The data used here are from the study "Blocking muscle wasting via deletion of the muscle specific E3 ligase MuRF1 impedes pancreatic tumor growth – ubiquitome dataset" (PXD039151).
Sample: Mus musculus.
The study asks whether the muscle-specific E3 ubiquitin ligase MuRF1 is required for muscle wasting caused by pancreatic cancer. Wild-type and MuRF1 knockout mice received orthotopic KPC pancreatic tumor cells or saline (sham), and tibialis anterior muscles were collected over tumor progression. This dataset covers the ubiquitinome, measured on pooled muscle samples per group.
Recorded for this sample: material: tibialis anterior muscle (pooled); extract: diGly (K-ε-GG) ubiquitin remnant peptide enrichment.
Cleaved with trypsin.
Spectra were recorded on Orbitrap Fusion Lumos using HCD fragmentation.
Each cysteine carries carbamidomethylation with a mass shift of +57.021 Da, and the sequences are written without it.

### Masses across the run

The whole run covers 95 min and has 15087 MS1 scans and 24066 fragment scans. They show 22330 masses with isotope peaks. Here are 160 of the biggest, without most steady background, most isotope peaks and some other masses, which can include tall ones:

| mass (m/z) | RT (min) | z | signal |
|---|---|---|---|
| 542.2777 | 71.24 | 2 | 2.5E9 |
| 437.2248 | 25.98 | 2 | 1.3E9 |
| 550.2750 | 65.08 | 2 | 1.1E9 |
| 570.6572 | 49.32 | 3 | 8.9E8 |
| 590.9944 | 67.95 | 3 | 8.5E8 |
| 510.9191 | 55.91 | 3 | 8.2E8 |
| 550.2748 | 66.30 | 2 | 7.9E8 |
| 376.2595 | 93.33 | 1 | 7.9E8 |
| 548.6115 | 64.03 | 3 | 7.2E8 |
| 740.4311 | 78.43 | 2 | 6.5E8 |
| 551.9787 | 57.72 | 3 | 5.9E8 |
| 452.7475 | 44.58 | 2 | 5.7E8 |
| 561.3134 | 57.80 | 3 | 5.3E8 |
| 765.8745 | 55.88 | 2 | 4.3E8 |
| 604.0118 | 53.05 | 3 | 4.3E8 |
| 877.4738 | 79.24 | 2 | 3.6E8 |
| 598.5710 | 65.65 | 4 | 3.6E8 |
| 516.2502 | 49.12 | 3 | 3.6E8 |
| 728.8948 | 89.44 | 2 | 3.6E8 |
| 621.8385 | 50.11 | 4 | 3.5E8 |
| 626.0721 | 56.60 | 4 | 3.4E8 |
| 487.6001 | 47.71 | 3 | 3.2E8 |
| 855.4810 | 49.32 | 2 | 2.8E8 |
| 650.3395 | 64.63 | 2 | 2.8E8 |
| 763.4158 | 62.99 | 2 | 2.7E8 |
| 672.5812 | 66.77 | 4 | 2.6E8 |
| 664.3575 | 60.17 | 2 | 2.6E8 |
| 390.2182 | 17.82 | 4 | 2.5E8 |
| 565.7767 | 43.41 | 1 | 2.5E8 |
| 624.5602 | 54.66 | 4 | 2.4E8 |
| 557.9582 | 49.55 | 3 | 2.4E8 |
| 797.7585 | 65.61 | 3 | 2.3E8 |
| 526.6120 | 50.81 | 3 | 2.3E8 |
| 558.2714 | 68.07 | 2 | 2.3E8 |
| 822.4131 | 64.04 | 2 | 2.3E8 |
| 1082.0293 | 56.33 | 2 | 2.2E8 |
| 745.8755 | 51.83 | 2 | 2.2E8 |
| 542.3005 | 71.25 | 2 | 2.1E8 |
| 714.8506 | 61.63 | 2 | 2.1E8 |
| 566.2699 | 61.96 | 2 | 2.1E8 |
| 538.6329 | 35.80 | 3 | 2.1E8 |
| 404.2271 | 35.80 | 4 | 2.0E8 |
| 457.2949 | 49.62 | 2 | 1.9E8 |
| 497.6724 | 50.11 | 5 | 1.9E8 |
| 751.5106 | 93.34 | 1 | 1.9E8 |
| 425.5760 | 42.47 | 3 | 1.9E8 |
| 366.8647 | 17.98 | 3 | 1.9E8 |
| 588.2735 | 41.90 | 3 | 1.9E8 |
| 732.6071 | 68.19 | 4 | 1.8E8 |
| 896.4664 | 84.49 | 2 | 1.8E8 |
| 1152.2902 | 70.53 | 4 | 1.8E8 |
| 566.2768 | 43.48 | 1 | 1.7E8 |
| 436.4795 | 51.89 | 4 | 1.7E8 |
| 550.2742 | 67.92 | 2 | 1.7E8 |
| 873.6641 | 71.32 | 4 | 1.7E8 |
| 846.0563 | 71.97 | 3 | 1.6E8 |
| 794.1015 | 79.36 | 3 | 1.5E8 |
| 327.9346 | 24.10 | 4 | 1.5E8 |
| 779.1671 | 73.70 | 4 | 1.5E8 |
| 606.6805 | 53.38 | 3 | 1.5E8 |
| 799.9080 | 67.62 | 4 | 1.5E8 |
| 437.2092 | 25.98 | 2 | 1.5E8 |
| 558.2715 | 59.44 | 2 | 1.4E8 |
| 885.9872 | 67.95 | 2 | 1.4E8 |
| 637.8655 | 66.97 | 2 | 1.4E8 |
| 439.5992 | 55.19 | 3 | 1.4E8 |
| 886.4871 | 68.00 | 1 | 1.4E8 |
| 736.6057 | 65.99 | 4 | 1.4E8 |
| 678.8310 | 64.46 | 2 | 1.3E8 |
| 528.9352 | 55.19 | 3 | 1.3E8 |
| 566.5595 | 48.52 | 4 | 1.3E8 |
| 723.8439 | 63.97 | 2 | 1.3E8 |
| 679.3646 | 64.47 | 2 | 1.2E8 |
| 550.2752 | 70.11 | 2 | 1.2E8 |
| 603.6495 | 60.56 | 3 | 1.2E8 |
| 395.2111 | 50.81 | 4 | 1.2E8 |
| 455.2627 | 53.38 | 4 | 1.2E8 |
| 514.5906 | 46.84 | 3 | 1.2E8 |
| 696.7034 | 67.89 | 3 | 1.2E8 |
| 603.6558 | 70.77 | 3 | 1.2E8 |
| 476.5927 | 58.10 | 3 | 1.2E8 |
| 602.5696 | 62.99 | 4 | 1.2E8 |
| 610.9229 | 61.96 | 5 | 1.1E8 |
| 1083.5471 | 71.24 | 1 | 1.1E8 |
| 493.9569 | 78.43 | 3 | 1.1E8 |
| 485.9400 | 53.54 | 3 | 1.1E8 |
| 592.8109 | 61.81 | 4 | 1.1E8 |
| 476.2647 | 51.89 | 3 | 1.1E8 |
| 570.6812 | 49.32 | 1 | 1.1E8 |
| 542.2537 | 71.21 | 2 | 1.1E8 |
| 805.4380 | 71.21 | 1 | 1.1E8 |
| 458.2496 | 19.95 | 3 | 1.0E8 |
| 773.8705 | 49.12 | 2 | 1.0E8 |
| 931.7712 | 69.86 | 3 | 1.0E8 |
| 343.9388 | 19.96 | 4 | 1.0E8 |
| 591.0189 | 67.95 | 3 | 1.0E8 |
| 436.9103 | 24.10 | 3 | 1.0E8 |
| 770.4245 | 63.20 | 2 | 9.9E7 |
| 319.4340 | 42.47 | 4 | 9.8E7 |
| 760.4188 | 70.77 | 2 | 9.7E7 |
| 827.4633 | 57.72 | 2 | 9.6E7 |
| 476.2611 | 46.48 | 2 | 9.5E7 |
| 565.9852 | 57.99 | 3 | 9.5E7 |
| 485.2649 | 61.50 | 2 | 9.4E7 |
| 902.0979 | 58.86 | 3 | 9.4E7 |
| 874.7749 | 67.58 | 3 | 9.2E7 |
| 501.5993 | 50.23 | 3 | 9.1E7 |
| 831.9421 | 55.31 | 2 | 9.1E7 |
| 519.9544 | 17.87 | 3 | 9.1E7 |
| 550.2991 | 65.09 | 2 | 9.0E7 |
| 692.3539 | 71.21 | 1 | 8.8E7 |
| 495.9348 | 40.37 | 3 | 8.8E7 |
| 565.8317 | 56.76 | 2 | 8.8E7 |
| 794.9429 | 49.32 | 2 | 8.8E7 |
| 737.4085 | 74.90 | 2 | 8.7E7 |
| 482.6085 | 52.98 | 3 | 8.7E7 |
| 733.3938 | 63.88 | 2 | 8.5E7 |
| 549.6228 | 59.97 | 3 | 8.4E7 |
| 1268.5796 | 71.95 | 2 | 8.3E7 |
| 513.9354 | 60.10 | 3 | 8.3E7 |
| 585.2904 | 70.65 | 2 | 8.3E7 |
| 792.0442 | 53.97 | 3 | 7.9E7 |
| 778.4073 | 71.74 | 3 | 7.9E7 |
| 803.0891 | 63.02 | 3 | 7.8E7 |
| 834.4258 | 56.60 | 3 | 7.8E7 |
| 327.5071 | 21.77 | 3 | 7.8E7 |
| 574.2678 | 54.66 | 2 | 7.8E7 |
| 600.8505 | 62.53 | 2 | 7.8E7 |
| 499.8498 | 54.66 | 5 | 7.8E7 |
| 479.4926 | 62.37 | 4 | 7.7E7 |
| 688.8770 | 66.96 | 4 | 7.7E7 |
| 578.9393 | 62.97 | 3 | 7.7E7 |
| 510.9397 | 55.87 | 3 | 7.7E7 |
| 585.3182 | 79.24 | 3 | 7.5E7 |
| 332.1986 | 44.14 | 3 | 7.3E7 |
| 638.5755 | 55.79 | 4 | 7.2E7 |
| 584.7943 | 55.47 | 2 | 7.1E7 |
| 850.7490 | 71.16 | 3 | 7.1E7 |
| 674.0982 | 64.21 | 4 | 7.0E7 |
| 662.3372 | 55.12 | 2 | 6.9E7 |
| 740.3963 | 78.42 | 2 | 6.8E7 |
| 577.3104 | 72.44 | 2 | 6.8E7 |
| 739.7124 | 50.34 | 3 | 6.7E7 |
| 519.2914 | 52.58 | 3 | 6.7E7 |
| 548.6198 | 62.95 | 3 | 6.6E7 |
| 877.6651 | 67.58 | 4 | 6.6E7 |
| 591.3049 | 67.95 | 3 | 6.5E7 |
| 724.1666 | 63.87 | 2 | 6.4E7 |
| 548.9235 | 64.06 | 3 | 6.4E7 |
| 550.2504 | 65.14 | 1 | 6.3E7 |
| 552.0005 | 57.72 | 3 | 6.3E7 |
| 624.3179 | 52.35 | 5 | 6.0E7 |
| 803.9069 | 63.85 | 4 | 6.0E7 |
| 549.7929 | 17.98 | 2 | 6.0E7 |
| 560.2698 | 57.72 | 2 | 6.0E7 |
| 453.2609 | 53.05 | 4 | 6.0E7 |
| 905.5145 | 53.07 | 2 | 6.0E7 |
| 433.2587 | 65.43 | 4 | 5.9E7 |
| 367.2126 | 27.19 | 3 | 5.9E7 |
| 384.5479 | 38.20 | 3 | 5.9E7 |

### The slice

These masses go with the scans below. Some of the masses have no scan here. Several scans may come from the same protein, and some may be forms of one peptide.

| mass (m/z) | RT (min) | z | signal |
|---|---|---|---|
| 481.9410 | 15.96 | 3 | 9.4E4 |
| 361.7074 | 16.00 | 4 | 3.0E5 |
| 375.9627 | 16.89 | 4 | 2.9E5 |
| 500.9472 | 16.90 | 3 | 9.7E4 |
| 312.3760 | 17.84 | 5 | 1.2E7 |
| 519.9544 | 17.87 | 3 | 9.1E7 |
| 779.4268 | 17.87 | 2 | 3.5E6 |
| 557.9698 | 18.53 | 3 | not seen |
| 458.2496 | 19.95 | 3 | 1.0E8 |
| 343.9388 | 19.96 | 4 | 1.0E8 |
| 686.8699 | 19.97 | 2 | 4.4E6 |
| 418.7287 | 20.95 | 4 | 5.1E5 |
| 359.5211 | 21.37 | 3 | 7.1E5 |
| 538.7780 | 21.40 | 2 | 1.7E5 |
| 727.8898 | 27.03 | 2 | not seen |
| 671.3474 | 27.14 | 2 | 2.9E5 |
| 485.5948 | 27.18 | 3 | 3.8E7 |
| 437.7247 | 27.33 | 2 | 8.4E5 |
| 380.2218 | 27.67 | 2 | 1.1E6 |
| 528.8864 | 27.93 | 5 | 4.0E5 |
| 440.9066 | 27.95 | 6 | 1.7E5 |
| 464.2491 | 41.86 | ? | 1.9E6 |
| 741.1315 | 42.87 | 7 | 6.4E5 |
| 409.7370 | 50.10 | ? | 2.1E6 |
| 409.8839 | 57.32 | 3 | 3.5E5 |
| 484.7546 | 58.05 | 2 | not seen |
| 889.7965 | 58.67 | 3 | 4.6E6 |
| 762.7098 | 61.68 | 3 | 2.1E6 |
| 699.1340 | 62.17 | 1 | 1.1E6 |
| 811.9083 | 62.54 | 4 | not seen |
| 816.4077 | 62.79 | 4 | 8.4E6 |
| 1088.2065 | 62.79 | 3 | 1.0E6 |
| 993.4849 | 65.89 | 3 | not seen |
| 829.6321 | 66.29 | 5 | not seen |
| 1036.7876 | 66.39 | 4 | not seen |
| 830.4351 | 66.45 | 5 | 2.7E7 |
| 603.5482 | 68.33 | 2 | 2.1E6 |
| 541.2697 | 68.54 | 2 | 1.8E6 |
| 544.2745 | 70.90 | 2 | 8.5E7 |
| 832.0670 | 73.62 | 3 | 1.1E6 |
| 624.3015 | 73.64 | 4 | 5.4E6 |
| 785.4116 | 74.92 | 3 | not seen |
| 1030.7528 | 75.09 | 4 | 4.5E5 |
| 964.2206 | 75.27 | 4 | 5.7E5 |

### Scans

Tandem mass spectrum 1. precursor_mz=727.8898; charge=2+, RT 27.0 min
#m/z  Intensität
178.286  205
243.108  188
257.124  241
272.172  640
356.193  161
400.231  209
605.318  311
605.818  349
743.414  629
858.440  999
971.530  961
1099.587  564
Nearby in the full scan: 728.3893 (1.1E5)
Peptide call: INQQLDTK(gg)QPR
Assignment confidence: secure
Other contenders: n/a
From: Myosin-4 (Myh4, Q5SX39) (or a close relative)
Interpreted peaks: 272.17 = y2, 400.23 = y3, 743.41 = y5, 858.44 = y6, 971.53 = y7, 1099.59 = y8, 356.19 = b3, 605.32 = y9-H2O^2+, 605.82 = y9-NH3^2+, 243.11 = int NQ, 257.12 = int QQ

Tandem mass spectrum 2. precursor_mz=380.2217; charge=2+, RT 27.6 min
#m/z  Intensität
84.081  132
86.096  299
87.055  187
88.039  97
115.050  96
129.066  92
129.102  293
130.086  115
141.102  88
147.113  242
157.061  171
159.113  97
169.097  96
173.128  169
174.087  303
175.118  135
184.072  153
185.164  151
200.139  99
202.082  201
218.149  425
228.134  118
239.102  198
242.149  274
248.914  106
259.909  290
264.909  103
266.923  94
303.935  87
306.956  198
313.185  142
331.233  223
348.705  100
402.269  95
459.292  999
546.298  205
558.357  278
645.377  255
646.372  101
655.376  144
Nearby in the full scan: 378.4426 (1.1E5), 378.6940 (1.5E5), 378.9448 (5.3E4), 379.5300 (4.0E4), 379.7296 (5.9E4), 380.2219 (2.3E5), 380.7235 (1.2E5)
Peptide call: NSVGALAK
Assignment confidence: secure
Other contenders: n/a
From: Myosin-4 (Myh4, Q5SX39) (or a close relative)
Interpreted peaks: 147.11 = y1, 218.15 = y2, 331.23 = y3, 402.27 = y4, 459.29 = y5, 558.36 = y6, 202.08 = b2, 129.10 = y1-H2O, 130.09 = y1-NH3, 200.14 = y2-H2O, 184.07 = b2-H2O, 87.06 = a1, 174.09 = a2, 129.07 = int GA, 228.13 = int VGA, 242.15 = int GAL, 313.19 = int GALA, 84.08 = immonium K-NH3, 86.10 = immonium L/I

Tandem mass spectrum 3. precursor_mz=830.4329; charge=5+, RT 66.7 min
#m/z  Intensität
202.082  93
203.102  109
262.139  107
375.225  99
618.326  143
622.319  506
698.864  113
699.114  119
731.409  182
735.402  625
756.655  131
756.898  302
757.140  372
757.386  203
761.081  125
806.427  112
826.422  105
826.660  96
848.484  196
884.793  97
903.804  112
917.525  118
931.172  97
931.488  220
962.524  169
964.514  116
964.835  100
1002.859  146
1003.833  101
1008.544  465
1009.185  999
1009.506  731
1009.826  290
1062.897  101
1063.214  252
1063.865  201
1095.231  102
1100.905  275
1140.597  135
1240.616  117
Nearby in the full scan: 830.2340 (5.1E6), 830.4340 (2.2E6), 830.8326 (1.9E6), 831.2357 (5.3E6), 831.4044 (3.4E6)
Peptide call: SNNFQKPKPAKGKAEAHFSLVHYAGTVDYNIIGW(kyn)LDK
Assignment confidence: uncertain
Other contenders: n/a
From: Myosin-4 (Myh4, Q5SX39), if the peptide is right
Interpreted peaks: 262.14 = y2, 375.23 = y3, 622.32 = y5, 735.40 = y6, 848.48 = y7, 962.52 = y8, 1240.62 = y10, 202.08 = b2, 1140.60 = b21^2+, 806.43 = b22^3+

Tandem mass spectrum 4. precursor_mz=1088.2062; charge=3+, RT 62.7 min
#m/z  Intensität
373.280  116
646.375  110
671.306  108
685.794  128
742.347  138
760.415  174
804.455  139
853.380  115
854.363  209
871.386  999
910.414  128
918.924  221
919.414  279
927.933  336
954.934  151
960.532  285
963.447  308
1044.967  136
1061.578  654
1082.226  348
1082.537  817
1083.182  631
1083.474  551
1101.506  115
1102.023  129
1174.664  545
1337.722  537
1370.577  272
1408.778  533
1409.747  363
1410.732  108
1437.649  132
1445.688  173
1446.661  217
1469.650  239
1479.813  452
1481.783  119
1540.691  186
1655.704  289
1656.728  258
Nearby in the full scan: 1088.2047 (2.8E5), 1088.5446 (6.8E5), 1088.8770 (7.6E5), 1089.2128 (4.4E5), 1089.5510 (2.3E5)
Peptide call: QREEQAEPDGTEVADKAAYLTSLNSADLLK
Assignment confidence: secure
Other contenders: n/a
From: Myosin-4 (Myh4, Q5SX39)
Interpreted peaks: 373.28 = y3, 646.38 = y6, 760.42 = y7, 960.53 = y9, 1061.58 = y10, 1174.66 = y11, 1337.72 = y12, 1408.78 = y13, 1479.81 = y14, 804.46 = y15^2+, 671.31 = b5, 742.35 = b6, 871.39 = b7, 1083.47 = b9, 1370.58 = b12, 685.79 = b12^2+, 1469.65 = b13, 1540.69 = b14, 1655.70 = b15, 927.93 = b17^2+, 963.45 = b18^2+, 1044.97 = b19^2+, 1101.51 = b20^2+, 1445.69 = b27^2+, 853.38 = b7-H2O, 854.36 = b7-NH3, 918.92 = b17-H2O^2+, 919.41 = b17-NH3^2+, 954.93 = b18-NH3^2+, 1082.54 = p-NH3^3+

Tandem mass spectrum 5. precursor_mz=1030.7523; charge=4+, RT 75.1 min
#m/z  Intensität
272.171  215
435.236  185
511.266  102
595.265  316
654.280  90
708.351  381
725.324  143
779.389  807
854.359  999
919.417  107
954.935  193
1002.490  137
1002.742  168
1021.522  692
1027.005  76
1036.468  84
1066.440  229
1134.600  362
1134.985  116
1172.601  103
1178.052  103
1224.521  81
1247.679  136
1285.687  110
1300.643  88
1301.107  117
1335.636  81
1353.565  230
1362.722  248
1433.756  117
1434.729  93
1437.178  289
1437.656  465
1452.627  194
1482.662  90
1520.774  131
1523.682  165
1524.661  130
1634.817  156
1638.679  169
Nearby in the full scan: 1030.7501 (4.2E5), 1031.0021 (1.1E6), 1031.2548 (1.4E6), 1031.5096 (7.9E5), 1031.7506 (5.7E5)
Peptide call: (pyro)-QREEQAEPDGTEVADKAAYLTSLNSADLLK(gg)ALCYPR
Assignment confidence: secure
Other contenders: n/a
From: Myosin-4 (Myh4, Q5SX39)
Interpreted peaks: 272.17 = y2, 435.24 = y3, 595.27 = y4, 708.35 = y5, 779.39 = y6, 1021.52 = y7, 511.27 = y7^2+, 1134.60 = y8, 1247.68 = y9, 1362.72 = y10, 1433.76 = y11, 1520.77 = y12, 1634.82 = y13, 654.28 = b5, 725.32 = b6, 854.36 = b7, 1066.44 = b9, 1224.52 = b11, 1353.57 = b12, 1452.63 = b13, 1523.68 = b14, 1638.68 = b15, 919.42 = b17^2+, 954.94 = b18^2+, 1036.47 = b19^2+, 1437.18 = b27^2+, 1178.05 = b22-H2O^2+, 1335.64 = b25-NH3^2+

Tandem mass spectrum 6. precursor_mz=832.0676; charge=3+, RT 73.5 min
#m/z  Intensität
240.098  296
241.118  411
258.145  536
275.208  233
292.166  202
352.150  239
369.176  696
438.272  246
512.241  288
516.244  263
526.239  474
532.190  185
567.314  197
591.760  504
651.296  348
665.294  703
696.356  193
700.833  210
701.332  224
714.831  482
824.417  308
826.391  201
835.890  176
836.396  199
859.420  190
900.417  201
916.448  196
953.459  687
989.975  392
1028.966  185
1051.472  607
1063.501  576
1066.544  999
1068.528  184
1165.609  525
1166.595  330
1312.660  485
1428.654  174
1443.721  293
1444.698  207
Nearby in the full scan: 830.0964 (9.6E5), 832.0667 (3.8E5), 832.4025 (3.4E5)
Peptide call: LQ(-nh3)QFFNHH(ox)MFVLEQEEYKK
Assignment confidence: outside chance
Other contenders: LQ(-nh3)QFFNH(ox)HMFVLEQEEYKK (outside chance)
From: Myosin-4 (Myh4, Q5SX39) (or a close relative), if the peptide is right
Interpreted peaks under the best match: 275.21 = y2, 438.27 = y3, 567.31 = y4, 696.36 = y5, 824.42 = y6, 953.46 = y7, 1066.54 = y8, 1165.61 = y9, 1443.72 = y11, 1051.47 = b8, 526.24 = b8^2+, 591.76 = b9^2+, 665.29 = b10^2+, 1428.65 = b11, 714.83 = b11^2+, 835.89 = b13^2+, 1028.97 = b16^2+, 826.39 = p-NH3^3+, 240.10 = int Q(-nh3)Q, 292.17 = int YK, 836.40 = b13^2+ isotope

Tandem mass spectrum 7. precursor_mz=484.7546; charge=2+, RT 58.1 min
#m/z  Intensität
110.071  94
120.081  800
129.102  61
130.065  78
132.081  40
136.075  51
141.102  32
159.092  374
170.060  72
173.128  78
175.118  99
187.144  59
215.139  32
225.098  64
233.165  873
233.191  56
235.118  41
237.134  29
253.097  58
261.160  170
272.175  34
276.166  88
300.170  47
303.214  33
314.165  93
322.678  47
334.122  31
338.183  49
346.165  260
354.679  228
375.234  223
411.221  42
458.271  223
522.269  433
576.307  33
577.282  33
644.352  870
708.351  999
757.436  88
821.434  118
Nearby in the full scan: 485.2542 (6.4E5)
Peptide call: FLWM(ox)VTR
Assignment confidence: secure
Other contenders: n/a
From: Myosin-4 (Myh4, Q5SX39) (or a close relative)
Interpreted peaks: 175.12 = y1, 276.17 = y2, 375.23 = y3, 522.27 = y4, 708.35 = y5, 354.68 = y5^2+, 821.43 = y6, 411.22 = y6^2+, 261.16 = b2, 458.27 = y4-CH4SO, 644.35 = y5-CH4SO, 322.68 = y5-CH4SO^2+, 346.17 = y5-NH3^2+, 757.44 = y6-CH4SO, 233.17 = a2, 272.18 = int LW-CO, 300.17 = int LW, 334.12 = int WM(ox), 120.08 = immonium F, 159.09 = immonium W

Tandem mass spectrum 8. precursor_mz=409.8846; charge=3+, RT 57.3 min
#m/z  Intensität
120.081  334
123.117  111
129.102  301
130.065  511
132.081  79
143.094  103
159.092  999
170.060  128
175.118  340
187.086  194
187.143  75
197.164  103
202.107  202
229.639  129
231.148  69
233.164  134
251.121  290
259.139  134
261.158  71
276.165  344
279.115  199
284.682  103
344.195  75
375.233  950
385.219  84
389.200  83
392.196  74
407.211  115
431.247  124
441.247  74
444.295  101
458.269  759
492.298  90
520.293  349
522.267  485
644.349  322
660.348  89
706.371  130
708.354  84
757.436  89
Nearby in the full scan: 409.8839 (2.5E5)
Compared with scan 7, this peptide measures about 259.14 Da heavier. Recurring here: scan 7's y1, y2, y3 and y4. Shifted by that mass: scan 7's b2 to 520.29 (b4 here).
Peptide call: KMFLWM(ox)VTR
Assignment confidence: secure
Other contenders: n/a
From: Myosin-4 (Myh4, Q5SX39) (or a close relative)
Interpreted peaks: 175.12 = y1, 276.17 = y2, 375.23 = y3, 522.27 = y4, 407.21 = b3, 520.29 = b4, 706.37 = b5, 259.14 = y2-NH3, 458.27 = y4-CH4SO, 644.35 = y5-CH4SO, 757.44 = y6-CH4SO, 389.20 = b3-H2O, 492.30 = a4, 233.16 = int FL-CO, 251.12 = int MF-CO, 261.16 = int FL, 279.12 = int MF, 392.20 = int MFL, 120.08 = immonium F, 159.09 = immonium W

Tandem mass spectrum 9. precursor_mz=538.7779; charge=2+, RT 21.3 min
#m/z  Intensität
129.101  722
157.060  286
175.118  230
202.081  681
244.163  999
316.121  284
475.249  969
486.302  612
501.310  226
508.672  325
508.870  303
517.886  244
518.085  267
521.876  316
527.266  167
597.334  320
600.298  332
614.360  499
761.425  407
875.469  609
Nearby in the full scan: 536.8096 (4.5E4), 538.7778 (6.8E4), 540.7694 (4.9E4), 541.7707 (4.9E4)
Peptide call: SNNFQK(gg)PK
Assignment confidence: secure
Other contenders: n/a
From: Myosin-4 (Myh4, Q5SX39) (or a close relative)
Interpreted peaks: 244.16 = y2, 486.30 = y3, 614.36 = y4, 761.43 = y5, 875.47 = y6, 202.08 = b2, 316.12 = b3, 129.10 = y1-H2O, 597.33 = y4-NH3

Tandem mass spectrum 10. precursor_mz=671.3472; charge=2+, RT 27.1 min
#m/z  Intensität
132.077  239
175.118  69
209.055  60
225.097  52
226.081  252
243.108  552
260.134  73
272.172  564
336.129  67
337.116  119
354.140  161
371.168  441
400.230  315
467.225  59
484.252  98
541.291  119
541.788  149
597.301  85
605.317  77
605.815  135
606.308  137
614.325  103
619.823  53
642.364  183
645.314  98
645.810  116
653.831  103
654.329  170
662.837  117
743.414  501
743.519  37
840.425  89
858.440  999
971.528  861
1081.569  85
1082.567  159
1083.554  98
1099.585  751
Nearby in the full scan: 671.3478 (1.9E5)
Relative to scan 1, this peptide measures about 113.09 Da lighter. Recurring here: that scan's y2, y3, y5, y6, y7 and y8. Moved by the same mass: that scan's b3 to 243.11 (b2 here).
Peptide call: NQQLDTK(gg)QPR
Assignment confidence: secure
Other contenders: n/a
From: Myosin-4 (Myh4, Q5SX39) (or a close relative)
Interpreted peaks: 175.12 = y1, 272.17 = y2, 400.23 = y3, 642.36 = y4, 743.41 = y5, 858.44 = y6, 971.53 = y7, 1099.59 = y8, 614.33 = y9^2+, 243.11 = b2, 371.17 = b3, 484.25 = b4, 840.43 = y6-H2O, 1081.57 = y8-H2O, 1082.57 = y8-NH3, 541.29 = y8-H2O^2+, 541.79 = y8-NH3^2+, 605.32 = y9-H2O^2+, 605.82 = y9-NH3^2+, 225.10 = b2-H2O, 226.08 = b2-NH3, 354.14 = b3-NH3, 467.23 = b4-NH3, 662.84 = p-NH3^2+

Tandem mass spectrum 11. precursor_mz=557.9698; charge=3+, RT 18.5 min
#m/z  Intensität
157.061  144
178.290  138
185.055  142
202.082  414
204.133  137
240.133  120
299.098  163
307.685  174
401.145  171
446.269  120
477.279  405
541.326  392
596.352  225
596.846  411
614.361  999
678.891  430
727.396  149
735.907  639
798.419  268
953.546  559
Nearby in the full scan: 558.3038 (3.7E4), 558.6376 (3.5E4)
Peptide call: SNNFQKPK(gg)PAK(gg)GK
Assignment confidence: probable
Other contenders: n/a
From: Myosin-4 (Myh4, Q5SX39) (or a close relative)
Interpreted peaks: 204.13 = y2, 446.27 = y3, 614.36 = y5, 307.69 = y5^2+, 953.55 = y7, 477.28 = y7^2+, 541.33 = y8^2+, 678.89 = y10^2+, 735.91 = y11^2+, 202.08 = b2, 596.85 = y9-NH3^2+, 727.40 = y11-NH3^2+, 185.06 = b2-NH3, 299.10 = b3-NH3, 596.35 = int QKPK(gg)

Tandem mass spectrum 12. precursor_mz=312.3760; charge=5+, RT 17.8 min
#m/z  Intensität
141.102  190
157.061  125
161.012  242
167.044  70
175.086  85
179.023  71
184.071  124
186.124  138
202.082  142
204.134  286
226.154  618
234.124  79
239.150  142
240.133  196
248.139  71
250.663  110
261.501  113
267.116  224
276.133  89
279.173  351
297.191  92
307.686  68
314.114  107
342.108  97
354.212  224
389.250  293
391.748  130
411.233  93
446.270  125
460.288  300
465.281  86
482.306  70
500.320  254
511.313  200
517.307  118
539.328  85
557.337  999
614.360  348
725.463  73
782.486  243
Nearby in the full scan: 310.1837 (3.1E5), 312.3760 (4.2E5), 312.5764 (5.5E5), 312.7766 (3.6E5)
Relative to scan 11, this peptide measures about 114.04 Da lighter. Shared peaks include scan 11's b2, y2, y3, y5 and y5^2+.
Peptide call: SNNFQKPKPAK(gg)GK
Assignment confidence: favoured
Other contenders: SNNFQK(gg)PKPAKGK (outside chance)
From: Myosin-4 (Myh4, Q5SX39) (or a close relative)
Interpreted peaks under the best match: 204.13 = y2, 446.27 = y3, 517.31 = y4, 614.36 = y5, 307.69 = y5^2+, 202.08 = b2, 186.12 = y2-H2O, 184.07 = b2-H2O

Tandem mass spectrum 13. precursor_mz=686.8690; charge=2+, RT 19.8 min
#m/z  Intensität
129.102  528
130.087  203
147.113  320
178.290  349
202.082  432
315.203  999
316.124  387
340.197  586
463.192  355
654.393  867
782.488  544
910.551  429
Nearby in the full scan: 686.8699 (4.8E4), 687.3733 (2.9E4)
Compared with scan 9, the neutral mass is about 296.18 Da heavier. Recurring here: that scan's b2 and b3. Moved by the same mass: that scan's y3 to 782.49 (y6 here), y4 to 910.55 (y7 here).
Peptide call: SNNFQKPK(gg)PAK
Assignment confidence: secure
Other contenders: n/a
From: Myosin-4 (Myh4, Q5SX39) (or a close relative)
Interpreted peaks: 147.11 = y1, 315.20 = y3, 654.39 = y5, 782.49 = y6, 910.55 = y7, 202.08 = b2, 316.12 = b3, 463.19 = b4, 129.10 = y1-H2O, 130.09 = y1-NH3, 340.20 = int PK(gg)

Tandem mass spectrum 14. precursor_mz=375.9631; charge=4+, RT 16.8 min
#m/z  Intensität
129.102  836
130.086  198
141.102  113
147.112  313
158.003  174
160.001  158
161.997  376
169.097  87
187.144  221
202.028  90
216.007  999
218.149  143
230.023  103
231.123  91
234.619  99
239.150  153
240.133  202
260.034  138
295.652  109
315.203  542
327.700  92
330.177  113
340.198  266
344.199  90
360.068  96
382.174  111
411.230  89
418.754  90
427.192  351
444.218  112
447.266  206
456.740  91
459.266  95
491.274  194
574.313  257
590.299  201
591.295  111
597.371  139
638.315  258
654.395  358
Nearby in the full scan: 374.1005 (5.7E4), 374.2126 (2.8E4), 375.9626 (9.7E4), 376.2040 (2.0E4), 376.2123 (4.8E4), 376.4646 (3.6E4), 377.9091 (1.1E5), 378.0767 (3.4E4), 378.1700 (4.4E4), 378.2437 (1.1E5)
Compared with scan 13, this peptide measures about 128.10 Da heavier. The peaks in common include that scan's y1, y3 and y5. Shifted by that mass: that scan's b2 to 330.18 (b3 here), b3 to 444.22 (b4 here), b4 to 591.30 (b5 here).
Peptide call: KSNNFQKPK(gg)PAK
Assignment confidence: secure
Other contenders: n/a
From: Myosin-4 (Myh4, Q5SX39) (or a close relative)
Interpreted peaks: 147.11 = y1, 218.15 = y2, 315.20 = y3, 654.40 = y5, 327.70 = y5^2+, 330.18 = b3, 444.22 = b4, 591.30 = b5, 129.10 = y1-H2O, 130.09 = y1-NH3, 447.27 = y7-NH3^2+, 427.19 = b4-NH3

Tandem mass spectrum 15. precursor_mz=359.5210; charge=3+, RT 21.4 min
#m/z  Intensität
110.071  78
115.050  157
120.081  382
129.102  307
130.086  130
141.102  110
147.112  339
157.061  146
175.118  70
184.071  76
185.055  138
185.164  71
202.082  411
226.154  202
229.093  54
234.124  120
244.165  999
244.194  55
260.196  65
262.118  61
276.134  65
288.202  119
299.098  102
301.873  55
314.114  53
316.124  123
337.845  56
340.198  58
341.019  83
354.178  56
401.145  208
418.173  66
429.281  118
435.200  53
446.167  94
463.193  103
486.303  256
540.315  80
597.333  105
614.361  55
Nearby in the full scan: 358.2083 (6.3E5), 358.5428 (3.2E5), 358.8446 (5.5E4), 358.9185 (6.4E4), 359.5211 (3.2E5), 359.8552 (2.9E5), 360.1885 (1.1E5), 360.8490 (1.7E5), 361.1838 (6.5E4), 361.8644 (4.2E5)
Same neutral mass as scan 9, in a different charge state and at about the same time. Recurring here: that scan's b2, b3, y2, y3 and y4.
Peptide call: SNNFQK(gg)PK
Assignment confidence: secure
Other contenders: n/a
From: Myosin-4 (Myh4, Q5SX39) (or a close relative)
Interpreted peaks: 147.11 = y1, 244.17 = y2, 486.30 = y3, 614.36 = y4, 202.08 = b2, 316.12 = b3, 463.19 = b4, 129.10 = y1-H2O, 130.09 = y1-NH3, 226.15 = y2-H2O, 597.33 = y4-NH3, 184.07 = b2-H2O, 185.06 = b2-NH3, 299.10 = b3-NH3, 446.17 = b4-NH3, 435.20 = a4, 229.09 = int NN, 234.12 = int NF-CO, 262.12 = int NF, 276.13 = int FQ, 340.20 = int K(gg)P, 120.08 = immonium F

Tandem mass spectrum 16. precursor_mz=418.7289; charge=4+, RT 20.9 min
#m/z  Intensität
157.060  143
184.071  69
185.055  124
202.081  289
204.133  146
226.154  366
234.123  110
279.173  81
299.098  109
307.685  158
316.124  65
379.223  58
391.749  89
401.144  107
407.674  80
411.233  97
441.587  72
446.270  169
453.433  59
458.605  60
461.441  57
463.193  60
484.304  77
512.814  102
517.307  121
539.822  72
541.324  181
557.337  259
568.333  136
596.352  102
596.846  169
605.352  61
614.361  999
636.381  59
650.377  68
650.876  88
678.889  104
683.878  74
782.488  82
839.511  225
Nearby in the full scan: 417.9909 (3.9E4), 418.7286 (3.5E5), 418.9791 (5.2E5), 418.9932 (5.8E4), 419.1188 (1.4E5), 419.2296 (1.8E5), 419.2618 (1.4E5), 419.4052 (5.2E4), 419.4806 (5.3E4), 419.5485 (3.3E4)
Same neutral mass as scan 11, in a different charge state, but 2 min later. A modification may sit on another residue here, which would move the fragments between the two sites. Recurring here: scan 11's b2, y2, y3, y5, y5^2+, y8^2+ and y10^2+.
Peptide call: SNNFQK(gg)PKPAK(gg)GK
Assignment confidence: favoured
Other contenders: SNNFQKPK(gg)PAK(gg)GK (outside chance)
From: Myosin-4 (Myh4, Q5SX39) (or a close relative)
Interpreted peaks under the best match: 204.13 = y2, 446.27 = y3, 517.31 = y4, 614.36 = y5, 307.69 = y5^2+, 839.51 = y7, 541.32 = y8^2+, 605.35 = y9^2+, 678.89 = y10^2+, 202.08 = b2, 316.12 = b3, 463.19 = b4, 596.85 = y9-NH3^2+, 184.07 = b2-H2O, 185.06 = b2-NH3, 299.10 = b3-NH3, 226.15 = int PK, 411.23 = int PAK(gg), 596.35 = int QK(gg)PK, 636.38 = int PKPAK(gg)

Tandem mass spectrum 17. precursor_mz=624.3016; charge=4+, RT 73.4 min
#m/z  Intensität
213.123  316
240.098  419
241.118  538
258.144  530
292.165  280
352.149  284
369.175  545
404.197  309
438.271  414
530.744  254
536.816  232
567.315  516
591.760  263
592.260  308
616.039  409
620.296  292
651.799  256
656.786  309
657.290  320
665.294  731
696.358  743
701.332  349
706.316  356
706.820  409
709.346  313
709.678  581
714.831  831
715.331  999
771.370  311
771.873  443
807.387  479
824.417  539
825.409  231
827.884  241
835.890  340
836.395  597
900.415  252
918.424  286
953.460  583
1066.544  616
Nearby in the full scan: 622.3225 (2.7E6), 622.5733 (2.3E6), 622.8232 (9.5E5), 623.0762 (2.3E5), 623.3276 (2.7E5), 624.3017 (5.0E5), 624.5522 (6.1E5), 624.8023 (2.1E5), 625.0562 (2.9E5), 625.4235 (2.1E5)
Peptide call: LQQFFN(-nh3)HHM(ox)FVLEQEEYKK
Assignment confidence: outside chance
Other contenders: LQ(-nh3)QFFNHHM(ox)FVLEQEEYKK (outside chance); LQQ(-nh3)FFNHHM(ox)FVLEQEEYKK (outside chance)
From: Myosin-4 (Myh4, Q5SX39) (or a close relative), if the peptide is right
Interpreted peaks under the best match: 438.27 = y3, 567.32 = y4, 696.36 = y5, 824.42 = y6, 953.46 = y7, 1066.54 = y8, 591.76 = b9^2+, 665.29 = b10^2+, 714.83 = b11^2+, 771.37 = b12^2+, 835.89 = b13^2+, 807.39 = y6-NH3, 404.20 = y6-NH3^2+, 656.79 = b10-NH3^2+, 706.32 = b11-NH3^2+, 292.17 = int YK, 592.26 = b9^2+ isotope, 657.29 = b10-NH3^2+ isotope, 706.82 = b11-NH3^2+ isotope, 715.33 = b11^2+ isotope, 771.87 = b12^2+ isotope, 836.40 = b13^2+ isotope

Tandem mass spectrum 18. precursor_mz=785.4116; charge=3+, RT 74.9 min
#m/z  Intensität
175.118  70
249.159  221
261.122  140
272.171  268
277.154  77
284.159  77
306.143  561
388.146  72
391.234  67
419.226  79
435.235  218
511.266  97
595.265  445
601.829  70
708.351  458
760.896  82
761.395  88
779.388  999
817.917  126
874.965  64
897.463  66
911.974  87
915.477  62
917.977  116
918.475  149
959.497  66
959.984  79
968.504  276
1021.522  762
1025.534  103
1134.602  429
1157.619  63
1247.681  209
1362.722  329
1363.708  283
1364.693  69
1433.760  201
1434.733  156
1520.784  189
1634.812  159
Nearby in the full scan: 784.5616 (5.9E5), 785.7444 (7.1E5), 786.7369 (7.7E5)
Against scan 5, this peptide measures about 1765.77 Da lighter. Shared peaks include scan 5's y7, y7^2+, y8, y9, y10, y11, y12 and y13.
Peptide call: AAYLTSLNSADLLK(gg)ALCYPR
Assignment confidence: secure
Other contenders: n/a
From: Myosin-4 (Myh4, Q5SX39)
Interpreted peaks: 175.12 = y1, 272.17 = y2, 435.24 = y3, 595.27 = y4, 708.35 = y5, 779.39 = y6, 1021.52 = y7, 511.27 = y7^2+, 1134.60 = y8, 1247.68 = y9, 1362.72 = y10, 1433.76 = y11, 1520.78 = y12, 760.90 = y12^2+, 1634.81 = y13, 817.92 = y13^2+, 917.98 = y15^2+, 968.50 = y16^2+, 306.14 = b3, 419.23 = b4, 959.50 = y16-H2O^2+, 959.98 = y16-NH3^2+, 391.23 = a4, 249.16 = int YL-CO, 261.12 = int YP, 277.15 = int YL, 388.15 = int NSAD, 761.40 = y12^2+ isotope, 918.48 = y15^2+ isotope

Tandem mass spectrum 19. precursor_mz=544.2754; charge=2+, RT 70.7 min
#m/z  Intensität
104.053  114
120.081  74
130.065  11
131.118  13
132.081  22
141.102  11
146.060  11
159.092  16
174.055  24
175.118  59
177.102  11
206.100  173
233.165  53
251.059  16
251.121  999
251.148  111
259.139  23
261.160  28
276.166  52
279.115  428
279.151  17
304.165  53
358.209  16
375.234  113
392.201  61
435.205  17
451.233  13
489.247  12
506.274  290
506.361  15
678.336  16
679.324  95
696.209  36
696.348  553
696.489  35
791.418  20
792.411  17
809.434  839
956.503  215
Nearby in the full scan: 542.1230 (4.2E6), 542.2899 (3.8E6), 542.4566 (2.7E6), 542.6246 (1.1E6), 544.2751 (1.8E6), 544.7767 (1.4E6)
Relative to scan 7, this peptide measures about 119.04 Da heavier. Recurring here: scan 7's y1, y2 and y3.
Peptide call: MFLW(kyn)MVTR
Assignment confidence: probable
Other contenders: n/a
From: Myosin-4 (Myh4, Q5SX39) (or a close relative)
Interpreted peaks: 175.12 = y1, 276.17 = y2, 375.23 = y3, 506.27 = y4, 696.35 = y5, 809.43 = y6, 956.50 = y7, 279.12 = b2, 392.20 = b3, 259.14 = y2-NH3, 358.21 = y3-NH3, 489.25 = y4-NH3, 678.34 = y5-H2O, 679.32 = y5-NH3, 791.42 = y6-H2O, 792.41 = y6-NH3, 251.12 = a2, 233.17 = int FL-CO, 261.16 = int FL, 304.17 = int LW(kyn), 435.21 = int LW(kyn)M, 451.23 = int FLW(kyn), 104.05 = immonium M, 120.08 = immonium F, 159.09 = immonium W

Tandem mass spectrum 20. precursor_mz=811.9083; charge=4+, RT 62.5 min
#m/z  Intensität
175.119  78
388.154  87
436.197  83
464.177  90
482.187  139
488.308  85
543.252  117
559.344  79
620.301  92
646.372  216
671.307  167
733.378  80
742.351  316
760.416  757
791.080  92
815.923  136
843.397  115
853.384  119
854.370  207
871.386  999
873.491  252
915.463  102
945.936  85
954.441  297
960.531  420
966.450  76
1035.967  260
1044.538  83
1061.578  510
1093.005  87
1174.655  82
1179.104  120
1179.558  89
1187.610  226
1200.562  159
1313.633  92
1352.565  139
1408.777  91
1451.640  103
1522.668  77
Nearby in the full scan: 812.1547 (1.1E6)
Peptide call: QREEQAEPD(-h2o)GTEVADKAAYLTSLNSADLLK
Assignment confidence: uncertain
Other contenders: QREEQAEPDGT(-h2o)EVADKAAYLTSLNSADLLK (outside chance); QREEQAEPDGTE(-h2o)VADKAAYLTSLNSADLLK (outside chance); QREEQAEPDGTEVAD(-h2o)KAAYLTSLNSADLLK (outside chance)
From: Myosin-4 (Myh4, Q5SX39)
Interpreted peaks under the best match: 488.31 = y4, 559.34 = y5, 646.37 = y6, 760.42 = y7, 873.49 = y8, 960.53 = y9, 1061.58 = y10, 1174.66 = y11, 1408.78 = y13, 1187.61 = y23^2+, 543.25 = b4, 671.31 = b5, 742.35 = b6, 871.39 = b7, 436.20 = b7^2+, 1352.57 = b12, 1451.64 = b13, 1522.67 = b14, 954.44 = b18^2+, 1035.97 = b19^2+, 1044.54 = y10-NH3, 1179.10 = y23-NH3^2+, 853.38 = b7-H2O, 854.37 = b7-NH3, 945.94 = b18-NH3^2+, 843.40 = a7, 482.19 = int PD(-h2o)GTE

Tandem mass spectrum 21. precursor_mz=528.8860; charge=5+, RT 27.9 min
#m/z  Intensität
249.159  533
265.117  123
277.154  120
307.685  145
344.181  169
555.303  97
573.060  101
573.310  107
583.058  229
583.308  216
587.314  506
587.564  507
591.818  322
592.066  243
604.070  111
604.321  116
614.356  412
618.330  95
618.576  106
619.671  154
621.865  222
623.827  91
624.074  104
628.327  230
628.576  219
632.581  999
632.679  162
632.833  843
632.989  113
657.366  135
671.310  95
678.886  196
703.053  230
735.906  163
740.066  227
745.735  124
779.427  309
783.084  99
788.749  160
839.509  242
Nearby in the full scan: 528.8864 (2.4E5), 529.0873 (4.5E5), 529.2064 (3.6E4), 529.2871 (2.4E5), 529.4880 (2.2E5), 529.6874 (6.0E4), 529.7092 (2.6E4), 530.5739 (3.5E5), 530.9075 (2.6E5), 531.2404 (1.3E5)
Peptide call: LYEQHLGK(gg)SNNFQKPKPAK(gg)GK
Assignment confidence: favoured
Other contenders: LYEQHLGK(gg)SNNFQKPKPAKGK(gg) (outside chance)
From: Myosin-4 (Myh4, Q5SX39) (or a close relative)
Interpreted peaks under the best match: 614.36 = y5, 307.69 = y5^2+, 839.51 = y7, 621.87 = y10^2+, 678.89 = y11^2+, 735.91 = y12^2+, 779.43 = y13^2+, 619.67 = y15^3+, 657.37 = y16^3+, 703.05 = y17^3+, 745.74 = y18^3+, 788.75 = y19^3+, 277.15 = b2, 671.31 = b5, 249.16 = a2

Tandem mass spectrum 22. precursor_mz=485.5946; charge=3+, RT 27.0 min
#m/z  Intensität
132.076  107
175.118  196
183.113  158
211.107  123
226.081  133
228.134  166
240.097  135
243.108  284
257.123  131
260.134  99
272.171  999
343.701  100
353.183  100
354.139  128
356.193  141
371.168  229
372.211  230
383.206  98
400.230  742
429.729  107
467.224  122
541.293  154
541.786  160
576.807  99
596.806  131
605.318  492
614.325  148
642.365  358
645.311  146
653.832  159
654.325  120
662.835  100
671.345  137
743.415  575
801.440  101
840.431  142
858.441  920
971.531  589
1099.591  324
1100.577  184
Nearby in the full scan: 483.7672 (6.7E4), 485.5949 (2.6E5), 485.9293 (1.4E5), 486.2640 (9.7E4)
The same neutral mass as scan 1, in a different charge state and at about the same time. The peaks in common include scan 1's b3, y2, y3, y5, y6, y7 and y8.
Peptide call: INQQLDTK(gg)QPR
Assignment confidence: secure
Other contenders: n/a
From: Myosin-4 (Myh4, Q5SX39) (or a close relative)
Interpreted peaks: 175.12 = y1, 272.17 = y2, 400.23 = y3, 642.37 = y4, 743.42 = y5, 372.21 = y5^2+, 858.44 = y6, 429.73 = y6^2+, 971.53 = y7, 1099.59 = y8, 614.33 = y9^2+, 671.35 = y10^2+, 228.13 = b2, 356.19 = b3, 383.21 = y3-NH3, 840.43 = y6-H2O, 541.29 = y8-H2O^2+, 541.79 = y8-NH3^2+, 605.32 = y9-H2O^2+, 662.84 = y10-NH3^2+, 211.11 = b2-NH3, 467.22 = b4-NH3, 243.11 = int NQ, 257.12 = int QQ, 371.17 = int NQQ

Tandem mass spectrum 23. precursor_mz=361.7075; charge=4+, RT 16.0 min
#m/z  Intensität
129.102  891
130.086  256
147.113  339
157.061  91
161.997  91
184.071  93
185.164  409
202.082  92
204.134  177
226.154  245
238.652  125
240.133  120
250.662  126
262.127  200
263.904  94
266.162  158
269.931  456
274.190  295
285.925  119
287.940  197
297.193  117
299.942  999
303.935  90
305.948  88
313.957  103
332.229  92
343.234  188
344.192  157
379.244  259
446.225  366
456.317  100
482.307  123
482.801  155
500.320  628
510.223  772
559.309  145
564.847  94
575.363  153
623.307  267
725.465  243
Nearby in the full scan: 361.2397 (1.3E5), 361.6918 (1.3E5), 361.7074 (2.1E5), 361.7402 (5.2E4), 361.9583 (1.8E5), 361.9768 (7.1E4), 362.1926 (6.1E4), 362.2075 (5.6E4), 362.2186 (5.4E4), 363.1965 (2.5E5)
Relative to scan 11, the neutral mass is about 228.09 Da lighter. The peaks in common include scan 11's b2 and y2. Moved by the same mass, divided by the ion's charge: that scan's y7 to 725.47, y10^2+ to 564.85.
Peptide call: SNNFQKPKPAKGK
Assignment confidence: secure
Other contenders: n/a
From: Myosin-4 (Myh4, Q5SX39) (or a close relative)
Interpreted peaks: 147.11 = y1, 204.13 = y2, 332.23 = y3, 500.32 = y5, 250.66 = y5^2+, 725.47 = y7, 564.85 = y10^2+, 202.08 = b2, 129.10 = y1-H2O, 130.09 = y1-NH3, 482.80 = y9-NH3^2+, 184.07 = b2-H2O, 297.19 = int KPA, 482.31 = int QKPK

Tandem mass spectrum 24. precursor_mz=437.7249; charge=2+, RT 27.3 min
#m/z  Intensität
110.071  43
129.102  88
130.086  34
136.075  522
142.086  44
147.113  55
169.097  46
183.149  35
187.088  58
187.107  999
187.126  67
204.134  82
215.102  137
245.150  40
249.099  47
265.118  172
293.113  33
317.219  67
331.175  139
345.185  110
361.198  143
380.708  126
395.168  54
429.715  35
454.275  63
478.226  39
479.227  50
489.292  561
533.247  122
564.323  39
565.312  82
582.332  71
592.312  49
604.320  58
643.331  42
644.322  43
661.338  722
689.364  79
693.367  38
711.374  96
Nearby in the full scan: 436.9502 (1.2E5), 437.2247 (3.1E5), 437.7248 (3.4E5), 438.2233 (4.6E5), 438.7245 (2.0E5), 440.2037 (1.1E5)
Peptide call: YEQHLGK
Assignment confidence: secure
Other contenders: n/a
From: Myosin-4 (Myh4, Q5SX39) (or a close relative)
Interpreted peaks: 147.11 = y1, 204.13 = y2, 317.22 = y3, 454.28 = y4, 582.33 = y5, 711.37 = y6, 293.11 = b2, 129.10 = y1-H2O, 130.09 = y1-NH3, 187.11 = y2-NH3, 565.31 = y5-NH3, 693.37 = y6-H2O, 265.12 = a2, 395.17 = int EQH, 110.07 = immonium H, 136.08 = immonium Y

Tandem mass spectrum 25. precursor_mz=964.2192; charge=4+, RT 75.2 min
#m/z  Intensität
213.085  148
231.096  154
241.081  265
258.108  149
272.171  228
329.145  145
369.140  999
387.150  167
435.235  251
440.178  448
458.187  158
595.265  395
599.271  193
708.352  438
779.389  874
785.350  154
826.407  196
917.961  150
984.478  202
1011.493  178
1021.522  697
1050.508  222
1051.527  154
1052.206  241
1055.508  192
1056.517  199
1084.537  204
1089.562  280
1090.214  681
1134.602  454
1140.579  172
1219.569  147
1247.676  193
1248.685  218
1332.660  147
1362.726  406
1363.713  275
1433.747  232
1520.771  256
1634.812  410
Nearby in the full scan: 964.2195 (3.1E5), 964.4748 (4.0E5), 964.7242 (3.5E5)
Peptide call: EEQAEPDGTEVADKAAYLTSLNSADLLK(gg)ALCYPR picked at isotope +1
Assignment confidence: probable
Other contenders: n/a
From: Myosin-4 (Myh4, Q5SX39)
Interpreted peaks: 272.17 = y2, 435.24 = y3, 595.27 = y4, 708.35 = y5, 779.39 = y6, 1021.52 = y7, 1134.60 = y8, 1247.68 = y9, 1362.73 = y10, 1433.75 = y11, 1520.77 = y12, 1634.81 = y13, 917.96 = y15^2+, 1089.56 = y29^3+, 387.15 = b3, 458.19 = b4, 241.08 = b2-H2O, 369.14 = b3-H2O, 440.18 = b4-H2O, 231.10 = a2, 213.09 = int PD, 258.11 = int EQ, 329.15 = int EQA, 1248.69 = y9 isotope

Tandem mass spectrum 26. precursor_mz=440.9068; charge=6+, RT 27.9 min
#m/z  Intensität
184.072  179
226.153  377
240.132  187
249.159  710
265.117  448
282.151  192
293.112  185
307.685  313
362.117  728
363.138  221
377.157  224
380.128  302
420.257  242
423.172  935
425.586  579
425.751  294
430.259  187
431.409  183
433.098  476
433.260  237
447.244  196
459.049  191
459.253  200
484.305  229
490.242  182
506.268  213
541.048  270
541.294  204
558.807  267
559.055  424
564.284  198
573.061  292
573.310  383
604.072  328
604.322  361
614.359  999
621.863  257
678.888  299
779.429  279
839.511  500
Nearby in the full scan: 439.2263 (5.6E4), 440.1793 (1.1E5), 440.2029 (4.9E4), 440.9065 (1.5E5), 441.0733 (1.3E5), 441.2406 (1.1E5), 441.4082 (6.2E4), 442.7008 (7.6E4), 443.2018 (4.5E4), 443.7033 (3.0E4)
Peptide call: LYEQHLGK(gg)SNNFQKPKPAKGK(gg)
Assignment confidence: outside chance
Other contenders: LYEQHLGK(gg)SNNFQKPKPAK(gg)GK (outside chance)
From: Myosin-4 (Myh4, Q5SX39) (or a close relative), if the peptide is right
Interpreted peaks under the best match: 614.36 = y5, 307.69 = y5^2+, 839.51 = y7, 420.26 = y7^2+, 484.31 = y8^2+, 621.86 = y10^2+, 678.89 = y11^2+, 779.43 = y13^2+, 249.16 = a2

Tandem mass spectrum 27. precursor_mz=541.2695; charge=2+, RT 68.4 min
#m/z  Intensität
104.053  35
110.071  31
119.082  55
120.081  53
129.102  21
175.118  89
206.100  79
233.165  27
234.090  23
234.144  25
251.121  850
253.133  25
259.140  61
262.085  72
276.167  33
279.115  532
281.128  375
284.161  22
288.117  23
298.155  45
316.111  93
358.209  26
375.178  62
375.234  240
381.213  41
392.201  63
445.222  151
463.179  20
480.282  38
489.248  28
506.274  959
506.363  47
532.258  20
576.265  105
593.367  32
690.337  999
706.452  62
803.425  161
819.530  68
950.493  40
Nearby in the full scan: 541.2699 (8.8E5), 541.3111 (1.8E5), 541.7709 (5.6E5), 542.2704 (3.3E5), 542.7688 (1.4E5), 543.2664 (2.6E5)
Peptide call: unknown

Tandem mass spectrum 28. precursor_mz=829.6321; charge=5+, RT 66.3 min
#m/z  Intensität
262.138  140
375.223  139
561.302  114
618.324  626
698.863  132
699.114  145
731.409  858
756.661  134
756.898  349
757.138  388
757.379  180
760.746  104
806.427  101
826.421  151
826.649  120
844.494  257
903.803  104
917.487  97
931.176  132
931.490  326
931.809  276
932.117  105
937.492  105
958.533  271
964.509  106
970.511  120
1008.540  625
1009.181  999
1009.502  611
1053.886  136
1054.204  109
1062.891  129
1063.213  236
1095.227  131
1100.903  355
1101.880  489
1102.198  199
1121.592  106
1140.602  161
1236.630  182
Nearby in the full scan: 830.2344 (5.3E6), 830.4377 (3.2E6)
Peptide call: SNNFQKPKPAKGKAEAHFSLVHYAGTVDYNIIGWLDK
Assignment confidence: probable
Other contenders: n/a
From: Myosin-4 (Myh4, Q5SX39)
Interpreted peaks: 262.14 = y2, 375.22 = y3, 561.30 = y4, 618.32 = y5, 731.41 = y6, 844.49 = y7, 958.53 = y8, 1121.59 = y9, 1236.63 = y10, 917.49 = b17^2+, 1140.60 = b21^2+, 760.75 = b21^3+, 806.43 = b22^3+, 1008.54 = b28^3+, 1062.89 = b29^3+, 1100.90 = b30^3+

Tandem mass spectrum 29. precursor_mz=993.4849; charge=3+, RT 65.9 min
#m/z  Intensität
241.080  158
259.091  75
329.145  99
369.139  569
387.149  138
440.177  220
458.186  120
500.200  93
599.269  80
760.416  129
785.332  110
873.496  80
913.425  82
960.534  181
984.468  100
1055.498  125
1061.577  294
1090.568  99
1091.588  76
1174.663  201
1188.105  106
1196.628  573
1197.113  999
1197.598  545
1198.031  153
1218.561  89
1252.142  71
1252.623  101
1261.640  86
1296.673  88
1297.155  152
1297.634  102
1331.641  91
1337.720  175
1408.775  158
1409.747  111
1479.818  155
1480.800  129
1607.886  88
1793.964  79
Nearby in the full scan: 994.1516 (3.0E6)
Compared with scan 4, the neutral mass is about 284.16 Da lighter. Recurring here: that scan's y7, y9, y10, y11, y12, y13 and y14. Moved by the same mass: scan 4's b5 to 387.15 (b3 here), b6 to 458.19 (b4 here).
Peptide call: EEQAEPDGTEVADKAAYLTSLNSADLLK
Assignment confidence: secure
Other contenders: n/a
From: Myosin-4 (Myh4, Q5SX39)
Interpreted peaks: 760.42 = y7, 873.50 = y8, 960.53 = y9, 1061.58 = y10, 1174.66 = y11, 1337.72 = y12, 1408.78 = y13, 1479.82 = y14, 1607.89 = y15, 1793.96 = y17, 1090.57 = y21^2+, 1196.63 = y23^2+, 1296.67 = y25^2+, 259.09 = b2, 387.15 = b3, 458.19 = b4, 1188.11 = y23-NH3^2+, 1252.14 = y24-H2O^2+, 1252.62 = y24-NH3^2+, 241.08 = b2-H2O, 369.14 = b3-H2O, 440.18 = b4-H2O, 329.15 = int EQA, 500.20 = int PDGTE, 599.27 = int PDGTEV

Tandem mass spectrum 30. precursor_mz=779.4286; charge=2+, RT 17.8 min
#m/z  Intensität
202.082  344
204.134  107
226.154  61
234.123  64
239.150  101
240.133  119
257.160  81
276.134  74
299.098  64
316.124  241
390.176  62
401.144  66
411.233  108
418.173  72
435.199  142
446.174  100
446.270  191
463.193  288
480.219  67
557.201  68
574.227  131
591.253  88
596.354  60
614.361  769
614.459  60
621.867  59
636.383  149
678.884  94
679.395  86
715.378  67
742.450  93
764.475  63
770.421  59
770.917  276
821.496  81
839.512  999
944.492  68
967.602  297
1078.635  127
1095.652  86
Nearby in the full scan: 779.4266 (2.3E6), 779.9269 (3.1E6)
Relative to scan 11, this peptide measures about 114.04 Da lighter. Shared peaks include scan 11's b2, y2, y3 and y5. Moved by the same mass, divided by the ion's charge: that scan's y7 to 839.51, y10^2+ to 621.87, y11^2+ to 678.88.
Peptide call: SNNFQKPKPAK(gg)GK
Assignment confidence: secure
Other contenders: n/a
From: Myosin-4 (Myh4, Q5SX39) (or a close relative)
Interpreted peaks: 204.13 = y2, 446.27 = y3, 614.36 = y5, 742.45 = y6, 839.51 = y7, 967.60 = y8, 1095.65 = y9, 621.87 = y10^2+, 678.88 = y11^2+, 202.08 = b2, 316.12 = b3, 463.19 = b4, 591.25 = b5, 944.49 = b8, 1078.64 = y9-NH3, 299.10 = b3-NH3, 574.23 = b5-NH3, 435.20 = a4, 770.42 = p-H2O^2+, 770.92 = p-NH3^2+, 226.15 = int KP, 257.16 = int QK, 276.13 = int FQ, 390.18 = int NFQ, 411.23 = int PAK(gg), 636.38 = int PKPAK(gg)

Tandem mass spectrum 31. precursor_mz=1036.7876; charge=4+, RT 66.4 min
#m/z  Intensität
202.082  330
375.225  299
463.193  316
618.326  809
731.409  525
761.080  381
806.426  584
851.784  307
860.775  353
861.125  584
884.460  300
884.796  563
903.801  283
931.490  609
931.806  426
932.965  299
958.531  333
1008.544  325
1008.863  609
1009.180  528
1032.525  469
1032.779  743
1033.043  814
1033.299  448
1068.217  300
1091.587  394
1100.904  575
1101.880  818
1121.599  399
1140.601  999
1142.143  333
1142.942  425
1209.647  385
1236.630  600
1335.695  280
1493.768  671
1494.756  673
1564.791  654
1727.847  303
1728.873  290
Same neutral mass as scan 28, at another charge and at about the same time. Recurring here: that scan's b22^3+, b30^3+, y3, y5, y6, y8, y9 and y10.
Peptide call: SNNFQKPKPAKGKAEAHFSLVHYAGTVDYNIIGWLDK
Assignment confidence: probable
Other contenders: n/a
From: Myosin-4 (Myh4, Q5SX39)
Interpreted peaks: 375.23 = y3, 618.33 = y5, 731.41 = y6, 958.53 = y8, 1121.60 = y9, 1236.63 = y10, 1335.70 = y11, 1493.77 = y13, 1564.79 = y14, 1727.85 = y15, 932.97 = y16^2+, 202.08 = b2, 463.19 = b4, 1140.60 = b21^2+, 806.43 = b22^3+, 860.78 = b23^3+, 884.46 = b24^3+, 1100.90 = b30^3+, 1032.53 = p-NH3^4+, 884.80 = b24^3+ isotope, 1032.78 = p-NH3^4+ isotope

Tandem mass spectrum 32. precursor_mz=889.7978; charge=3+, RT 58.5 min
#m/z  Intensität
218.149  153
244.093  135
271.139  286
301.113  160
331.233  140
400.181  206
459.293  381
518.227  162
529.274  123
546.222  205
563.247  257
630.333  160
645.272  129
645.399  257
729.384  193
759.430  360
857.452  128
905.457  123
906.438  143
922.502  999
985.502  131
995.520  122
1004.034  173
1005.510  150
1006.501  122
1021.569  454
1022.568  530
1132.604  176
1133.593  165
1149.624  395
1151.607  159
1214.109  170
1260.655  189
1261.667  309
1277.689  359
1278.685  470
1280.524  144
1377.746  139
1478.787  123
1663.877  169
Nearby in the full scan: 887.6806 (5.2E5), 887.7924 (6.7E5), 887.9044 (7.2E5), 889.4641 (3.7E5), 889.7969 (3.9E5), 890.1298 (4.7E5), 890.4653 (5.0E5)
Compared with scan 2, the neutral mass is about 1907.94 Da heavier. Shared peaks include scan 2's y2, y3 and y5.
Peptide call: VGNEYVTK(gg)GQTVQQVYNSVGALAK
Assignment confidence: secure
Other contenders: n/a
From: Myosin-4 (Myh4, Q5SX39) (or a close relative)
Interpreted peaks: 218.15 = y2, 331.23 = y3, 459.29 = y5, 645.40 = y7, 759.43 = y8, 922.50 = y9, 1021.57 = y10, 1149.62 = y11, 1277.69 = y12, 271.14 = b3, 400.18 = b4, 563.25 = b5, 1005.51 = b8, 905.46 = y9-NH3, 1132.60 = y11-NH3, 1260.66 = y12-NH3, 630.33 = y12-H2O^2+, 546.22 = b5-NH3, 244.09 = int NE, 301.11 = int GNE, 529.27 = int TK(gg)GQ, 1022.57 = y10 isotope, 1278.69 = y12 isotope

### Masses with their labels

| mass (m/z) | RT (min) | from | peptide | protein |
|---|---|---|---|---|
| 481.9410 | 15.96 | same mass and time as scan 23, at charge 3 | SNNFQKPKPAKGK | Myh4 (or a close relative) |
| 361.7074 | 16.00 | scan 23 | SNNFQKPKPAKGK | Myh4 (or a close relative) |
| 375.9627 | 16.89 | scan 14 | KSNNFQKPK(gg)PAK | Myh4 (or a close relative) |
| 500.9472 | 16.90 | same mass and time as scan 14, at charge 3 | KSNNFQKPK(gg)PAK | Myh4 (or a close relative) |
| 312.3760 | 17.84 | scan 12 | SNNFQKPKPAK(gg)GK (site uncertain) | Myh4 (or a close relative) |
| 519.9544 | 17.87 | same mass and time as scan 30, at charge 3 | SNNFQKPKPAK(gg)GK | Myh4 (or a close relative) |
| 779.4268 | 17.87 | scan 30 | SNNFQKPKPAK(gg)GK | Myh4 (or a close relative) |
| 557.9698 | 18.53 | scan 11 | SNNFQKPK(gg)PAK(gg)GK | Myh4 (or a close relative) |
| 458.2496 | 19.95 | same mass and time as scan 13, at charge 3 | SNNFQKPK(gg)PAK | Myh4 (or a close relative) |
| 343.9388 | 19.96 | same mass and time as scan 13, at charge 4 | SNNFQKPK(gg)PAK | Myh4 (or a close relative) |
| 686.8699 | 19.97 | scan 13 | SNNFQKPK(gg)PAK | Myh4 (or a close relative) |
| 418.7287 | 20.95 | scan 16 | SNNFQK(gg)PKPAK(gg)GK (site uncertain) | Myh4 (or a close relative) |
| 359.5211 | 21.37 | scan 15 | SNNFQK(gg)PK | Myh4 (or a close relative) |
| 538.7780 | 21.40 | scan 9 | SNNFQK(gg)PK | Myh4 (or a close relative) |
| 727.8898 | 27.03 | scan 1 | INQQLDTK(gg)QPR | Myh4 (or a close relative) |
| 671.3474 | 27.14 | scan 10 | NQQLDTK(gg)QPR | Myh4 (or a close relative) |
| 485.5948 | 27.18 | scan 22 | INQQLDTK(gg)QPR | Myh4 (or a close relative) |
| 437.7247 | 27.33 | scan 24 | YEQHLGK | Myh4 (or a close relative) |
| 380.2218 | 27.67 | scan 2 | NSVGALAK | Myh4 (or a close relative) |
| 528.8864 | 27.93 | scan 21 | LYEQHLGK(gg)SNNFQKPKPAK(gg)GK (site uncertain) | Myh4 (or a close relative) |
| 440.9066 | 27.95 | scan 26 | LYEQHLGK(gg)SNNFQKPKPAKGK(gg) (only a guess) | Myh4 (or a close relative), if the peptide is right |
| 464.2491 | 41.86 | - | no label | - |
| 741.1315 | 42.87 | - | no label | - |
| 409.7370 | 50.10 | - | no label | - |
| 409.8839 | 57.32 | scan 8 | KMFLWM(ox)VTR | Myh4 (or a close relative) |
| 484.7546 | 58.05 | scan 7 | FLWM(ox)VTR | Myh4 (or a close relative) |
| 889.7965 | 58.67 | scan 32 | VGNEYVTK(gg)GQTVQQVYNSVGALAK | Myh4 (or a close relative) |
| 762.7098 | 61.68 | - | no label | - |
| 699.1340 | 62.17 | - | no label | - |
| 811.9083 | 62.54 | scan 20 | QREEQAEPD(-h2o)GTEVADKAAYLTSLNSADLLK (site uncertain) | Myh4 |
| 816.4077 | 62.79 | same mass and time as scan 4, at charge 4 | QREEQAEPDGTEVADKAAYLTSLNSADLLK | Myh4 |
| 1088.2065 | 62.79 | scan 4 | QREEQAEPDGTEVADKAAYLTSLNSADLLK | Myh4 |
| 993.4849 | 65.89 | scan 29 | EEQAEPDGTEVADKAAYLTSLNSADLLK | Myh4 |
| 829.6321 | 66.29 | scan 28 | SNNFQKPKPAKGKAEAHFSLVHYAGTVDYNIIGWLDK | Myh4 |
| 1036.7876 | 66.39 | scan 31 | SNNFQKPKPAKGKAEAHFSLVHYAGTVDYNIIGWLDK | Myh4 |
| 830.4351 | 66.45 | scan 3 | SNNFQKPKPAKGKAEAHFSLVHYAGTVDYNIIGW(kyn)LDK (only a guess) | Myh4, if the peptide is right |
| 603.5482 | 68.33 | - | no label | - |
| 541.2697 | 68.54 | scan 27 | no label | - |
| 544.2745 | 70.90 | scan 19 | MFLW(kyn)MVTR | Myh4 (or a close relative) |
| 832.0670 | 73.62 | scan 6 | LQ(-nh3)QFFNHH(ox)MFVLEQEEYKK (only a guess) | Myh4 (or a close relative), if the peptide is right |
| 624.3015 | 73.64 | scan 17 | LQQFFN(-nh3)HHM(ox)FVLEQEEYKK (only a guess) | Myh4 (or a close relative), if the peptide is right |
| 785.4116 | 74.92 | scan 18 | AAYLTSLNSADLLK(gg)ALCYPR | Myh4 |
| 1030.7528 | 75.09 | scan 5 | (pyro)-QREEQAEPDGTEVADKAAYLTSLNSADLLK(gg)ALCYPR | Myh4 |
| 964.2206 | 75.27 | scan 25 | EEQAEPDGTEVADKAAYLTSLNSADLLK(gg)ALCYPR picked at isotope +1 | Myh4 |

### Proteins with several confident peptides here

- Scans 1, 2, 4, 5, 7, 8, 9, 10, 11, 12, 13, 14, 15, 16, 18, 19, 20, 21, 22, 23, 24, 25, 28, 29, 30, 31 and 32: 19 peptides of Myosin-4 (Myh4, Q5SX39). These scans cover residues 371-406, 409-432, 437-456 and 555-599 of its 1939 residues. 13 of the peptides could also come from a close relative. Scans 3, 6, 17 and 26 may belong here too.